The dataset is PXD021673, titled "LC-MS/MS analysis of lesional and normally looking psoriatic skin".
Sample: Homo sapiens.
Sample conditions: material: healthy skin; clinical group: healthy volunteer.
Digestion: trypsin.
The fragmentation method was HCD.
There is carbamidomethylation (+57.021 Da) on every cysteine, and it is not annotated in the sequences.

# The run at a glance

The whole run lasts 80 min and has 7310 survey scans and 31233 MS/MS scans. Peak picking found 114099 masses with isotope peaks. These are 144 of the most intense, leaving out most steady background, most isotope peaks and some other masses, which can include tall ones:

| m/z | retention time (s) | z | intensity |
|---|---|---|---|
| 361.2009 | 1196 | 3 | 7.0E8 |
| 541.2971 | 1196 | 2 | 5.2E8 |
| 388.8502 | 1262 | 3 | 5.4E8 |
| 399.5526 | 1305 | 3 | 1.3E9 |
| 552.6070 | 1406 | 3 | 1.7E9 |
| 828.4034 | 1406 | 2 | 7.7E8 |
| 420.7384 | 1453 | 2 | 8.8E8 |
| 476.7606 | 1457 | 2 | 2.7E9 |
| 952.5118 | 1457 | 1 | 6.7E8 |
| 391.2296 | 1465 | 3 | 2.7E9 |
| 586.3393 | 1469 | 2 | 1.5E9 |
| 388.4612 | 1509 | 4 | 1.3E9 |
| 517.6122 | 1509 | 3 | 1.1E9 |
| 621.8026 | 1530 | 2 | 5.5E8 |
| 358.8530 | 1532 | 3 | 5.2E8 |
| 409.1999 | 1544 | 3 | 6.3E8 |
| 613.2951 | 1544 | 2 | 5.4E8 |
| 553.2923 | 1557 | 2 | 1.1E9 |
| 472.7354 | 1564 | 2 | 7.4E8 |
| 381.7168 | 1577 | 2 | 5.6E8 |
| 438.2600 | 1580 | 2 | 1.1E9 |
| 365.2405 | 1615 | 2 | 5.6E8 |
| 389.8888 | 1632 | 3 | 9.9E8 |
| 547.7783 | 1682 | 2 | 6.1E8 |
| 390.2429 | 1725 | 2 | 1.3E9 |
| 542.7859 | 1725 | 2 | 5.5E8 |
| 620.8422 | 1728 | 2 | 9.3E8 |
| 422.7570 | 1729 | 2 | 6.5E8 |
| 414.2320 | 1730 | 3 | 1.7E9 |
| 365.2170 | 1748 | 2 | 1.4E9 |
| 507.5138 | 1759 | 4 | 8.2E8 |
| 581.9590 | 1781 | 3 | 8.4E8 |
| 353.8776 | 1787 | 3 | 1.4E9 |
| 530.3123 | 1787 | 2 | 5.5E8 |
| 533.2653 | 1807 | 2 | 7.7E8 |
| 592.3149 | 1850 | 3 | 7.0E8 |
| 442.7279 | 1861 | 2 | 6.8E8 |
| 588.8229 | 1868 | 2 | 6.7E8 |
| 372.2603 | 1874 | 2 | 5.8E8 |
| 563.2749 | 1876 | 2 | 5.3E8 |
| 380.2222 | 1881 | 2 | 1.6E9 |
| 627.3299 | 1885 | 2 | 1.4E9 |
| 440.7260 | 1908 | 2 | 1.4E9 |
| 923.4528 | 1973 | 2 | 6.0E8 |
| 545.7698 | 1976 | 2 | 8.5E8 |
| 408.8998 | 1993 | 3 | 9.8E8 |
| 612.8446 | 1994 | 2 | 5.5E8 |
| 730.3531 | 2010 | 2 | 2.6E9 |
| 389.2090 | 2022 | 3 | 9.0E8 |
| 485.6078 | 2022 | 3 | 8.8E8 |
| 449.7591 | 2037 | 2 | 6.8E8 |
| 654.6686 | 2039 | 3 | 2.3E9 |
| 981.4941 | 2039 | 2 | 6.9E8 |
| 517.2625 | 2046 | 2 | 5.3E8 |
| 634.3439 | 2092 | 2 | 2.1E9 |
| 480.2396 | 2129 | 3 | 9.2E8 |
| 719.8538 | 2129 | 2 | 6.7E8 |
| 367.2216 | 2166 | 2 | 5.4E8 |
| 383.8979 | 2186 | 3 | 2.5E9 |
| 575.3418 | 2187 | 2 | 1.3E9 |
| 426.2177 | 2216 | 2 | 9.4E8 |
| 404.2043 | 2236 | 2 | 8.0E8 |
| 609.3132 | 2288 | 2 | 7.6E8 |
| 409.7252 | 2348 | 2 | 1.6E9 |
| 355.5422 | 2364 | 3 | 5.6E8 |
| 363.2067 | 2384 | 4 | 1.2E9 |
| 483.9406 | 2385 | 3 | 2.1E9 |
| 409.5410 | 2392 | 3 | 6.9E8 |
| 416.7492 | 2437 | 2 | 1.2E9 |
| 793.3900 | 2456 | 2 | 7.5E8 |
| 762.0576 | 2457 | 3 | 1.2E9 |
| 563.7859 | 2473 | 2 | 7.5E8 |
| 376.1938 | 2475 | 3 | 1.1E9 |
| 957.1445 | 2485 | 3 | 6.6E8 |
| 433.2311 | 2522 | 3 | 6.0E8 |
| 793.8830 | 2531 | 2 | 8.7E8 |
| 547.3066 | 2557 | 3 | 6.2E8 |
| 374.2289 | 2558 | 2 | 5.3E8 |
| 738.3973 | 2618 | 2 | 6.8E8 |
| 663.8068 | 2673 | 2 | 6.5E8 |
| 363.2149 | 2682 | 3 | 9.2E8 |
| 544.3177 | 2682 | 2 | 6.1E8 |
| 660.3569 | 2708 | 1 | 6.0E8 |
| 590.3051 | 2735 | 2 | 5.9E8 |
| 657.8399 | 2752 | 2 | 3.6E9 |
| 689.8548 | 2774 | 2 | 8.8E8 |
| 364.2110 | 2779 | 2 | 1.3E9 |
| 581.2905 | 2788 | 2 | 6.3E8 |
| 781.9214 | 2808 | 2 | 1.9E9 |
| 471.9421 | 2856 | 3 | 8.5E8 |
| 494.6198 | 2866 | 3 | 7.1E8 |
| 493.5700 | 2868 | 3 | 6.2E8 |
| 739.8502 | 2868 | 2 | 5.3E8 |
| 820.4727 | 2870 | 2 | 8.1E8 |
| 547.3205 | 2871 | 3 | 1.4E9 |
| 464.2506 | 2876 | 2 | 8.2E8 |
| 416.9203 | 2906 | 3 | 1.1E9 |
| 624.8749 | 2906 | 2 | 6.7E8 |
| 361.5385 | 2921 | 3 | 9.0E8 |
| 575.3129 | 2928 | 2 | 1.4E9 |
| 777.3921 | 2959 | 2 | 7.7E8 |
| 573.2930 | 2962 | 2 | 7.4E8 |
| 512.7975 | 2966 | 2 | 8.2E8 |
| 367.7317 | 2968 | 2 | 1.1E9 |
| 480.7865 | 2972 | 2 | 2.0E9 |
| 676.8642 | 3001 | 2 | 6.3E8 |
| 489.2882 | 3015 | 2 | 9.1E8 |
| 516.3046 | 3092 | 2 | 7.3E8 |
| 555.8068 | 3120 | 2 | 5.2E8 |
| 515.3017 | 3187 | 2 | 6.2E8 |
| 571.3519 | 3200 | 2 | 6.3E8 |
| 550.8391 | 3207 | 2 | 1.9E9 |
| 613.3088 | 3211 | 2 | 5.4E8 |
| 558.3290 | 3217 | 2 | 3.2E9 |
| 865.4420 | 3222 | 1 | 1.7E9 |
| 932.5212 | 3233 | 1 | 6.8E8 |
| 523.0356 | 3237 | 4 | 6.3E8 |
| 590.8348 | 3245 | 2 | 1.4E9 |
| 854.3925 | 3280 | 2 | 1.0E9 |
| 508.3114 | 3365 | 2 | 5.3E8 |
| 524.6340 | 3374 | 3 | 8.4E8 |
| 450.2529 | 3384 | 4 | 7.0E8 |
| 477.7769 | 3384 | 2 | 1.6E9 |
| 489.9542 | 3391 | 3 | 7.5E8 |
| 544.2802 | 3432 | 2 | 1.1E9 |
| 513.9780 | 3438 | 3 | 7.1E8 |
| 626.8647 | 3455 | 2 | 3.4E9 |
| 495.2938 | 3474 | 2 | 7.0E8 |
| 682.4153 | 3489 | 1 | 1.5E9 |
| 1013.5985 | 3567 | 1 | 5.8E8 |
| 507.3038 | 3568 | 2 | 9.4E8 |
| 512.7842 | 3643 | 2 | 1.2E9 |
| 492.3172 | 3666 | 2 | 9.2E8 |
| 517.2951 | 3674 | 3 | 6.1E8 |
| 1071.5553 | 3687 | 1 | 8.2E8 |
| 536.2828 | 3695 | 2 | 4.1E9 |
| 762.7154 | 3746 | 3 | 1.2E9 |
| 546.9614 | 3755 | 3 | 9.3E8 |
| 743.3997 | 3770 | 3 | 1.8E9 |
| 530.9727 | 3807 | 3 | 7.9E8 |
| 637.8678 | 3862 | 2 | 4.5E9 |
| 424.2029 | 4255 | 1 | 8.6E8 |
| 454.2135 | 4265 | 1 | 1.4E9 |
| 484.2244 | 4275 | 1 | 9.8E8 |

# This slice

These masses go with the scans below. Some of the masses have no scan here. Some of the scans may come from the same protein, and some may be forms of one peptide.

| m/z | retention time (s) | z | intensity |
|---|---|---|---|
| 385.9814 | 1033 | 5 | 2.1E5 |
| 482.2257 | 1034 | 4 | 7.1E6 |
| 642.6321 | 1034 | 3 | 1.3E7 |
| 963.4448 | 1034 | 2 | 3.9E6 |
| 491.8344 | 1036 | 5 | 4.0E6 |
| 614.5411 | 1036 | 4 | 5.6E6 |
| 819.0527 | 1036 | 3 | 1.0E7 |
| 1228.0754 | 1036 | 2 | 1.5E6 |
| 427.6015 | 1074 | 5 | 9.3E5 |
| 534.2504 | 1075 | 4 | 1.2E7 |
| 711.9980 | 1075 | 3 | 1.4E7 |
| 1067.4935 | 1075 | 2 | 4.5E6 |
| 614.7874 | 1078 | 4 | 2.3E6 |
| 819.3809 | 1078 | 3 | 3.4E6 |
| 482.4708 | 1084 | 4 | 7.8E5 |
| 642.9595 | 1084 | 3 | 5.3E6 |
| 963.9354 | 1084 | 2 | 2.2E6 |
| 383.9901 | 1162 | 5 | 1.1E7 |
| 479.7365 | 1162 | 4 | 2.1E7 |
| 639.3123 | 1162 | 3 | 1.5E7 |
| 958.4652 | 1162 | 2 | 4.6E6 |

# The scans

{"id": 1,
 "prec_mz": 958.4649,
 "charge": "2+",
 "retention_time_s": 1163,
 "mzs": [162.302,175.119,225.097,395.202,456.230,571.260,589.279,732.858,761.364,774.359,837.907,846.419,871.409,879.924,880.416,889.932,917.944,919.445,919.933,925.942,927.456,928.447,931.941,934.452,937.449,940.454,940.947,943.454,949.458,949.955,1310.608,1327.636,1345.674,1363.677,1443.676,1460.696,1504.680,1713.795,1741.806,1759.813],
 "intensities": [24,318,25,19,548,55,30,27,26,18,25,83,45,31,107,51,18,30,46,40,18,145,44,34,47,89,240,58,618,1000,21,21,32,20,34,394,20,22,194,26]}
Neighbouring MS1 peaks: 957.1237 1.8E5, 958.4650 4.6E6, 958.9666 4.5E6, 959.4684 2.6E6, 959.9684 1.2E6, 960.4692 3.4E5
Likeliest peptide: HSGIGHGQASSAVRDSGHR
Confidence: 99%
Source protein: Filaggrin (FLG, P20930)
Peak labels:
949.955	p-NH3^2
949.458	p-H2O^2
456.230	y4
1460.696	b15
175.119	y1
1741.806	b18
846.419	y17^2
571.260	y5
889.932	y18^2
871.409	b18^2
1443.676	b15-NH3
1345.674	b14
589.279	b6
732.858	y14^2
761.364	y15^2
837.907	y17-NH3^2
225.097	b2
1327.636	y13
1310.608	y13-NH3
1504.680	y15-NH3
395.202	b4
774.359	b8

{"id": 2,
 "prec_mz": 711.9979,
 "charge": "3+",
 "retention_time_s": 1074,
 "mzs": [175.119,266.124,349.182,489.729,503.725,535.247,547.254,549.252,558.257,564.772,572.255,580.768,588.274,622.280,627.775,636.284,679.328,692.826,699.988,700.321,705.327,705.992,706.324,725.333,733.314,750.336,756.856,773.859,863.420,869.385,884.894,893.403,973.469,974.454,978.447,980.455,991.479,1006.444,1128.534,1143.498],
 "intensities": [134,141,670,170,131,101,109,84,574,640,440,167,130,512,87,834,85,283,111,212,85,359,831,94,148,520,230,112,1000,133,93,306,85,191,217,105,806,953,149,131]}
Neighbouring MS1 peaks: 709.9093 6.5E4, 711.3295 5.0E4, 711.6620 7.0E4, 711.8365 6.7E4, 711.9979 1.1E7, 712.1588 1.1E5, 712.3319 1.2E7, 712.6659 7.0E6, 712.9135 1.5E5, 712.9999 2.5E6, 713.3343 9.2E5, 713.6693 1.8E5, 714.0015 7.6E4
Likeliest peptide: SSAGERHGSHHQLQSADSSR
Confidence: 99%
Source protein: Filaggrin (FLG, P20930)
Peak labels:
863.420	y8
1006.444	b10
636.284	b12^2
706.324	p-NH3^3
991.479	y9
349.182	y3
564.772	y10^2
750.336	y7
622.280	y6
572.255	b11^2
705.992	p-H2O^3
893.403	b17^2
692.826	b13^2
756.856	b14^2
978.447	a10
974.454	y9-NH3
1128.534	y10
733.314	y7-NH3
266.124	int(HQ)
175.119	y1
869.385	b9
503.725	b10^2
1143.498	b11
588.274	b6
773.859	y14^2
535.247	y5
725.333	b7
884.894	b17-NH3^2
627.775	b12-NH3^2
973.469	y9-H2O
705.327	y13^2

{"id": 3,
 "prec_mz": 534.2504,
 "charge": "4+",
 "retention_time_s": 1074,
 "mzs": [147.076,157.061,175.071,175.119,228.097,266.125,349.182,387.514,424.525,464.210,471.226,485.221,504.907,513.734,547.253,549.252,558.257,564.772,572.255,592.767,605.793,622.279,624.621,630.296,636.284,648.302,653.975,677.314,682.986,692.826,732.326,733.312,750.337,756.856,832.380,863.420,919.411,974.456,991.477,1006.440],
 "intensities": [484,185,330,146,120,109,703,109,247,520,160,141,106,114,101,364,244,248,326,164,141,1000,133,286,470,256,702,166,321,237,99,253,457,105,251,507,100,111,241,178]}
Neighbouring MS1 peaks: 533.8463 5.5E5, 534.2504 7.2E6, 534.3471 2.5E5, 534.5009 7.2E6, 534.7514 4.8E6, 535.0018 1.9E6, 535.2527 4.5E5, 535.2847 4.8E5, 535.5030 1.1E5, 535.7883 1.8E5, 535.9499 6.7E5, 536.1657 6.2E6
The same neutral mass as scan 2, in a different charge state and at about the same time. Shared peaks include that scan's b14^2, y1, y3, y6, y7, y8, y9 and y10^2.
Likeliest peptide: SSAGERHGSHHQLQSADSSR
Confidence: 99%
Source protein: Filaggrin (FLG, P20930)
Peak labels:
622.279	y6
349.182	y3
653.975	y18^3
464.210	y4
863.420	y8
147.076	a2
636.284	b12^2
750.337	y7
175.071	b2
572.255	b11^2
682.986	y19^3
630.296	y17^3
733.312	y7-NH3
564.772	y10^2
424.525	b12^3
991.477	y9
692.826	b13^2
157.061	b2-H2O
1006.440	b10
175.119	y1
228.097	b3-H2O
974.456	y9-NH3
266.125	int(HQ)
504.907	b14^3
756.856	b14^2
732.326	y7-H2O

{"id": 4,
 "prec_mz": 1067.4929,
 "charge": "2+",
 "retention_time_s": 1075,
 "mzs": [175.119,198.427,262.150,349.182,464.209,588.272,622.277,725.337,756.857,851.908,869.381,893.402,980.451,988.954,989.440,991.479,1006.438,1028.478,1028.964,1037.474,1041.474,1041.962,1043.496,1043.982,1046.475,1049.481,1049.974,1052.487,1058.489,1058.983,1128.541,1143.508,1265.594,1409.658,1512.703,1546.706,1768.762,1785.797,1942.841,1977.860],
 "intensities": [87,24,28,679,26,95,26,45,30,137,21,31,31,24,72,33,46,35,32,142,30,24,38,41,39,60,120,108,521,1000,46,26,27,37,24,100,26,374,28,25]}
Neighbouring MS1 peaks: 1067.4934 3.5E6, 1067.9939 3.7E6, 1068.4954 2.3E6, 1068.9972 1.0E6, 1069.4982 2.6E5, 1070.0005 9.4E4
Same neutral mass as scan 2, at another charge and at about the same time. Shared peaks include scan 2's b11, b14^2, b17^2, y1, y3, y6, y9 and y10.
Likeliest peptide: SSAGERHGSHHQLQSADSSR
Confidence: 99%
Source protein: Filaggrin (FLG, P20930)
Peak labels:
1058.983	p-NH3^2
349.182	y3
1058.489	p-H2O^2
1785.797	b17
851.908	y15^2
1546.706	y14
588.272	b6
175.119	y1
1006.438	b10
1128.541	y10
725.337	b7
1409.658	y13
991.479	y9
893.402	b17^2
756.857	b14^2
1942.841	b19-NH3
262.150	y2
1265.594	y11
622.277	y6
464.209	y4
1143.508	b11
1768.762	b17-NH3
1512.703	b14
869.381	b9

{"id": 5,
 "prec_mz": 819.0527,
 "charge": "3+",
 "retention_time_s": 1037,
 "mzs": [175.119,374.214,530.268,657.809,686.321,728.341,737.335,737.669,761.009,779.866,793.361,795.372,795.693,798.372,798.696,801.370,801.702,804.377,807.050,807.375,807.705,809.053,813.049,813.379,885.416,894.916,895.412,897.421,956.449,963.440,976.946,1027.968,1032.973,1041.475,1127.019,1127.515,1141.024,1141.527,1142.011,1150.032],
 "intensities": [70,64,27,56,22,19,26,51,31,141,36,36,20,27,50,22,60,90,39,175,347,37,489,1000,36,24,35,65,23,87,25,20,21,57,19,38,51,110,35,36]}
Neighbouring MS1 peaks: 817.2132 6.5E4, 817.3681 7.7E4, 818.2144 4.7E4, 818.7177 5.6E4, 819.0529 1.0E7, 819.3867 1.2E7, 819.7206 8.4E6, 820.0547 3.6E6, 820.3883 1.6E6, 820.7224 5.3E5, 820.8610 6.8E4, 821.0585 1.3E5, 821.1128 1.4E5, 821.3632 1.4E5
Likeliest peptide: QSGTRHTESSSRGQAASSHEQAR
Confidence: 90%
Source protein: Filaggrin (FLG, P20930)
Peak labels:
813.379	p-NH3^3
813.049	p-H2O^3
779.866	y15^2
1141.527	y11
963.440	y18^2
175.119	y1
897.421	b8
374.214	y3
1041.475	b20^2
657.809	b12^2
1141.024	b22^2
885.416	y8
895.412	y17^2 M+1
530.268	b5
976.946	b19^2
894.916	y17^2
956.449	y9
686.321	b13^2

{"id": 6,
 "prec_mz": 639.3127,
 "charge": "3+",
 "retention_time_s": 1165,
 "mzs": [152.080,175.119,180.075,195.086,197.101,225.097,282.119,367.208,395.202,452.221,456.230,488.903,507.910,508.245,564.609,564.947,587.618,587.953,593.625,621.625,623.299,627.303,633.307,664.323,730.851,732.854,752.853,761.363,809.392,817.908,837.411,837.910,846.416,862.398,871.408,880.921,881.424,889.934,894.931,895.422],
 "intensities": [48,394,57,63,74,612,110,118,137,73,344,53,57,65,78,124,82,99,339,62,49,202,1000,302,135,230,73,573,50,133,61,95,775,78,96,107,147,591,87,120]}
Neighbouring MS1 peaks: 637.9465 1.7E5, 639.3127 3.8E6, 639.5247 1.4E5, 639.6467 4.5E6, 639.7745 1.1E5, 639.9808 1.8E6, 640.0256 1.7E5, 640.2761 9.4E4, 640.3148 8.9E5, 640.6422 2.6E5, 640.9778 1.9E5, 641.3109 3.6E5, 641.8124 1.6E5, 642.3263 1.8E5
The same neutral mass as scan 1, at another charge and at about the same time. Shared peaks include that scan's b4, b18^2, y1, y4, y14^2, y15^2, y17^2 and y18^2.
Likeliest peptide: HSGIGHGQASSAVRDSGHR
Confidence: 90%
Source protein: Filaggrin (FLG, P20930)
Peak labels:
633.307	p-H2O^3
846.416	y17^2
225.097	b2
889.934	y18^2
761.363	y15^2
175.119	y1
456.230	y4
593.625	y18^3
664.323	y13^2
732.854	y14^2
627.303	y12-NH3^2
881.424	y18-NH3^2
395.202	b4
730.851	b15^2
817.908	y16^2
367.208	a4
282.119	b3
880.921	y18-H2O^2
871.408	b18^2
837.910	y17-NH3^2
862.398	b18-H2O^2
197.101	a2
452.221	b5
752.853	y15-NH3^2
195.086	int(GH)
837.411	y17-H2O^2
809.392	y7-NH3

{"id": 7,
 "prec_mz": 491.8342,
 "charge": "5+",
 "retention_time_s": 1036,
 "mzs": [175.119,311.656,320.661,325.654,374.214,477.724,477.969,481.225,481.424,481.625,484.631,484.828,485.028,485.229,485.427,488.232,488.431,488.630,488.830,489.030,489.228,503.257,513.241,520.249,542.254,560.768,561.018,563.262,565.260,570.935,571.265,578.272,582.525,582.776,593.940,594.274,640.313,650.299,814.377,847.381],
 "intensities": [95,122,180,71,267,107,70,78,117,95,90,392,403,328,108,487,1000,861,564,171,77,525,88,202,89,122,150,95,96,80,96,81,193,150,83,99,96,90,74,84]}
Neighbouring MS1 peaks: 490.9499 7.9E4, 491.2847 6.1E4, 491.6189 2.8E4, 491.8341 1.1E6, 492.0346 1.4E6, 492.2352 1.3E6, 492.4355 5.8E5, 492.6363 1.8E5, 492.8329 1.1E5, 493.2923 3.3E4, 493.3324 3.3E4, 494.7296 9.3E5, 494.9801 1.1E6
Likeliest peptide: QSGTRHTESSSRGQAASSHEQAR
Confidence: 90%
Source protein: Filaggrin (FLG, P20930)
Peak labels:
488.431	p-NH3^5
488.630	p-NH3^5 M+1
488.830	p-NH3^5 M+2
503.257	y4
488.232	p-H2O^5
374.214	y3
520.249	y15^3
320.661	y5^2
489.030	p-NH3^5 M+3
311.656	y5-H2O^2
571.265	y11^2
640.313	y5
175.119	y1
563.262	y16^3
650.299	b6-NH3
513.241	b5-NH3
814.377	y7
325.654	b6-NH3^2

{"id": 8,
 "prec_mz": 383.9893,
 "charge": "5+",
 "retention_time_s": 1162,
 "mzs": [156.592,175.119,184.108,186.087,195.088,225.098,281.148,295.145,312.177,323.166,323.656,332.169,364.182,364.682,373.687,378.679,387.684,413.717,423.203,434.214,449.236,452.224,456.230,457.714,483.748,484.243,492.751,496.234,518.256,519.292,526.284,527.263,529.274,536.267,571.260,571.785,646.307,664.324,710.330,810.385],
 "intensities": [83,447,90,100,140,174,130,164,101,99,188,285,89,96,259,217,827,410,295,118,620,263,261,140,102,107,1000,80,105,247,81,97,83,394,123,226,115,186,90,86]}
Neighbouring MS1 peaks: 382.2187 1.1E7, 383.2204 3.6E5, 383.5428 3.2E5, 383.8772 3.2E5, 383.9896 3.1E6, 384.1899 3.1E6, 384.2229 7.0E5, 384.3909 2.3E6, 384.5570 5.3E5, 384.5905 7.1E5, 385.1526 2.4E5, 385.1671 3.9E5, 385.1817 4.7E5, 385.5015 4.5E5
The same neutral mass as scan 1, at another charge and at about the same time. Shared peaks include that scan's b2, y1, y4 and y5.
Likeliest peptide: HSGIGHGQASSAVRDSGHR
Confidence: 99%
Source protein: Filaggrin (FLG, P20930)
Peak labels:
492.751	y9^2
387.684	b8^2
449.236	y8^2
175.119	y1
413.717	y7^2
536.267	y10^2
423.203	b9^2
452.224	b5
456.230	y4
571.785	y11^2
378.679	b8-H2O^2
323.656	b7^2
664.324	y13^2
225.098	b2
295.145	b6^2
195.088	int(GH)
457.714	b10-H2O^2
571.260	y5
434.214	b5-H2O
646.307	b7
483.748	y9-H2O^2
312.177	y2
186.087	int(GQ)
527.263	y10-H2O^2
710.330	y6-NH3
364.182	y6^2
156.592	y2^2

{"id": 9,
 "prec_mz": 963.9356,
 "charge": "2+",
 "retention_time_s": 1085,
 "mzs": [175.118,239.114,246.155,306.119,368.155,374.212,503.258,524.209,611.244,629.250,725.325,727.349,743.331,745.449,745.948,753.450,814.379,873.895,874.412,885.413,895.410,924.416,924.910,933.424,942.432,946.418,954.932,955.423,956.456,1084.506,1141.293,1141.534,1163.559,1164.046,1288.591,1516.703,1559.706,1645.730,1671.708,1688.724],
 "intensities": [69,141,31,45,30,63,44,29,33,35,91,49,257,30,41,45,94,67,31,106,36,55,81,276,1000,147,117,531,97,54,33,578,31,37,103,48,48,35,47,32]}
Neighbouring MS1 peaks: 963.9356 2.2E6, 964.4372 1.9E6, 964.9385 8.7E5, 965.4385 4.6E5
Relative to scan 7, the neutral mass is about 528.28 Da lighter. Recurring here: scan 7's y1, y3, y4 and y7.
Likeliest peptide: HTESSSR(cit)GQAASSHEQAR
Confidence: 90%
Source protein: Filaggrin (FLG, P20930)
Peak labels:
1141.534	y11
955.423	p-NH3^2
239.114	b2
954.932	p-H2O^2
885.413	y8
956.456	y9
814.379	y7
175.118	y1
374.212	y3
1084.506	y10
727.349	y6
1559.706	y15
1671.708	y16-NH3
503.258	y4
895.410	y17^2
629.250	b6
611.244	b6-H2O
246.155	y2
368.155	b3
524.209	b5-H2O

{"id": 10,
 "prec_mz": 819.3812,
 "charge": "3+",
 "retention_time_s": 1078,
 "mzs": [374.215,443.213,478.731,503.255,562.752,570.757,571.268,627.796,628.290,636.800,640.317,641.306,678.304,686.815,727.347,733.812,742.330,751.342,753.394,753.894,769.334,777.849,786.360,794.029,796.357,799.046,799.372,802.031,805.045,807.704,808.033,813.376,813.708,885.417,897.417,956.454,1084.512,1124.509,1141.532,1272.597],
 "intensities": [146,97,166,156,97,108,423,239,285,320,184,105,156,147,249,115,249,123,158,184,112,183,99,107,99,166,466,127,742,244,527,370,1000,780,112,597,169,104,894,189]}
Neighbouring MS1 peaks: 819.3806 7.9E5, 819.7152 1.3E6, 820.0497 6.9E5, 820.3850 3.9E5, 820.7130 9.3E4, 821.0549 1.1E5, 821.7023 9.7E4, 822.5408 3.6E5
Likeliest peptide: QSGTRHTESSSR(cit)GQAASSHEQAR
Confidence: 40%
Source protein: Filaggrin (FLG, P20930), if the peptide is right
Peak labels:
813.708	p-NH3^3
1141.532	y11
885.417	y8
956.454	y9
571.268	y11^2
813.376	p-H2O^3
727.347	y6
742.330	b14-NH3^2
640.317	y5
777.849	b15-NH3^2
1084.512	y10
478.731	y9^2
503.255	y4
678.304	b13-NH3^2
686.815	b13^2
374.215	y3
751.342	b7-NH3
897.417	b8
570.757	b11-H2O^2
641.306	y12-NH3^2
1124.509	y11-NH3
786.360	b15^2
443.213	y8^2
562.752	y11-NH3^2

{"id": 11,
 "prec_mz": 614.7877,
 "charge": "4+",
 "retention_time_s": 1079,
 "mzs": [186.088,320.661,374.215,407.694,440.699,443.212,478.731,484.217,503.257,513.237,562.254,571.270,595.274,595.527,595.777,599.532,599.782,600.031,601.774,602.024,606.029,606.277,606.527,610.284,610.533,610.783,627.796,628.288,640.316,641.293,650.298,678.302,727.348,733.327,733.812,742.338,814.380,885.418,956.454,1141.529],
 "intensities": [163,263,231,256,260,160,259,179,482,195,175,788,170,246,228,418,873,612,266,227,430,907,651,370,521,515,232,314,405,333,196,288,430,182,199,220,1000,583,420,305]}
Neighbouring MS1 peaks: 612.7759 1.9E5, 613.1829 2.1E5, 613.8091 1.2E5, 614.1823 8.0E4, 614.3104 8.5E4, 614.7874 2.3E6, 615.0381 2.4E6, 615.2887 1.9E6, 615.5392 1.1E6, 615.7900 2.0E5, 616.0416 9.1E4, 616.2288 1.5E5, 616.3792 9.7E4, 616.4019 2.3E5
Likeliest peptide: QSGTRHTESSSR(cit)GQAASSHEQAR
Confidence: 35%
Source protein: Filaggrin (FLG, P20930), if the peptide is right
Peak labels:
814.380	y7
606.277	b18^3
571.270	y11^2
885.418	y8
610.533	p-NH3^4
610.783	p-NH3^4 M+1
503.257	y4
727.348	y6
956.454	y9
640.316	y5
610.284	p-H2O^4
1141.529	y11
678.302	b13-NH3^2
320.661	y5^2
440.699	b8-NH3^2
478.731	y9^2
407.694	y7^2
374.215	y3
650.298	b6-NH3
513.237	b5-NH3
484.217	b9-NH3^2
186.088	int(GQ)
443.212	y8^2

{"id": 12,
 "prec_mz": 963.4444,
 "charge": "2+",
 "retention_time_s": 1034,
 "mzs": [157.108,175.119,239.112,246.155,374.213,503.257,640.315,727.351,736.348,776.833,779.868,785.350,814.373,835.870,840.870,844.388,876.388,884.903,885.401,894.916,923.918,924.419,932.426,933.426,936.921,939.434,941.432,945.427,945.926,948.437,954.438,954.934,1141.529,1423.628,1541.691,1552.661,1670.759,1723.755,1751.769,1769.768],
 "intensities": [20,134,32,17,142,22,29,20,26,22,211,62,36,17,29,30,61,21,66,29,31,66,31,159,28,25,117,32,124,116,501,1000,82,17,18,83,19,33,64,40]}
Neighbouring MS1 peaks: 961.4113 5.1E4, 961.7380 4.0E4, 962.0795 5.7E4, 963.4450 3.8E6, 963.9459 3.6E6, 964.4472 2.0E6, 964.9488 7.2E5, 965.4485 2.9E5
Against scan 9, this peptide measures about 0.98 Da lighter. Shared peaks include scan 9's y1, y2, y3, y4, y6, y7, y8 and y11. Shifted by that mass, divided by the ion's charge: that scan's y17^2 to 894.916.
Likeliest peptide: HTESSSRGQAASSHEQAR
Confidence: 99%
Source protein: Filaggrin (FLG, P20930)
Peak labels:
954.934	p-NH3^2
954.438	p-H2O^2
779.868	y15^2
374.213	y3
175.119	y1
1552.661	b15
1141.529	y11
885.401	y8
1751.769	b17
785.350	b7
876.388	b17^2
814.373	y7
239.112	b2
844.388	y16^2
840.870	b16^2
894.916	y17^2
640.315	y5
736.348	y14^2
939.434	y9-NH3
503.257	y4
776.833	b15^2
157.108	y1-H2O
727.351	y6
1670.759	y16-NH3
1541.691	y15-NH3
1423.628	b14
246.155	y2
835.870	y16-NH3^2

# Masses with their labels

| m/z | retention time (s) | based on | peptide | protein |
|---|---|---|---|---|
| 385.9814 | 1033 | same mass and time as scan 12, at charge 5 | HTESSSRGQAASSHEQAR | FLG |
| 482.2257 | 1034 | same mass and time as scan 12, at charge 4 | HTESSSRGQAASSHEQAR | FLG |
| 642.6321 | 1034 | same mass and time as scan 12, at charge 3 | HTESSSRGQAASSHEQAR | FLG |
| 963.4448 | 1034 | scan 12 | HTESSSRGQAASSHEQAR | FLG |
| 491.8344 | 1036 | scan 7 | QSGTRHTESSSRGQAASSHEQAR | FLG |
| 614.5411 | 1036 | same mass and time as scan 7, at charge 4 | QSGTRHTESSSRGQAASSHEQAR | FLG |
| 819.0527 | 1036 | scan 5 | QSGTRHTESSSRGQAASSHEQAR | FLG |
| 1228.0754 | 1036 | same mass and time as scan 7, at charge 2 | QSGTRHTESSSRGQAASSHEQAR | FLG |
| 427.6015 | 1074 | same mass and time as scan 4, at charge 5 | SSAGERHGSHHQLQSADSSR | FLG |
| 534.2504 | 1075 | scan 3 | SSAGERHGSHHQLQSADSSR | FLG |
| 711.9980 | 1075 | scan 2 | SSAGERHGSHHQLQSADSSR | FLG |
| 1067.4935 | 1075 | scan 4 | SSAGERHGSHHQLQSADSSR | FLG |
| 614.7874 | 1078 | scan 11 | QSGTRHTESSSR(cit)GQAASSHEQAR (only a guess) | FLG, if the peptide is right |
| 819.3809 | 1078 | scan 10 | QSGTRHTESSSR(cit)GQAASSHEQAR (only a guess) | FLG, if the peptide is right |
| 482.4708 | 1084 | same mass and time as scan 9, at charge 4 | HTESSSR(cit)GQAASSHEQAR | FLG |
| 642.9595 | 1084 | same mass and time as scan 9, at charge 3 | HTESSSR(cit)GQAASSHEQAR | FLG |
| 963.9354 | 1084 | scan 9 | HTESSSR(cit)GQAASSHEQAR | FLG |
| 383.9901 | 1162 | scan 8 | HSGIGHGQASSAVRDSGHR | FLG |
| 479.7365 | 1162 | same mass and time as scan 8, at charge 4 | HSGIGHGQASSAVRDSGHR | FLG |
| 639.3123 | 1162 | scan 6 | HSGIGHGQASSAVRDSGHR | FLG |
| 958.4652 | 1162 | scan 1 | HSGIGHGQASSAVRDSGHR | FLG |

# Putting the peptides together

- Scans 1, 2, 3, 4, 5, 6, 7, 8, 9 and 12: 4 peptides of Filaggrin (FLG, P20930). These scans cover residues 1976-2037 of its 4061 residues. Scans 10 and 11 may belong here too.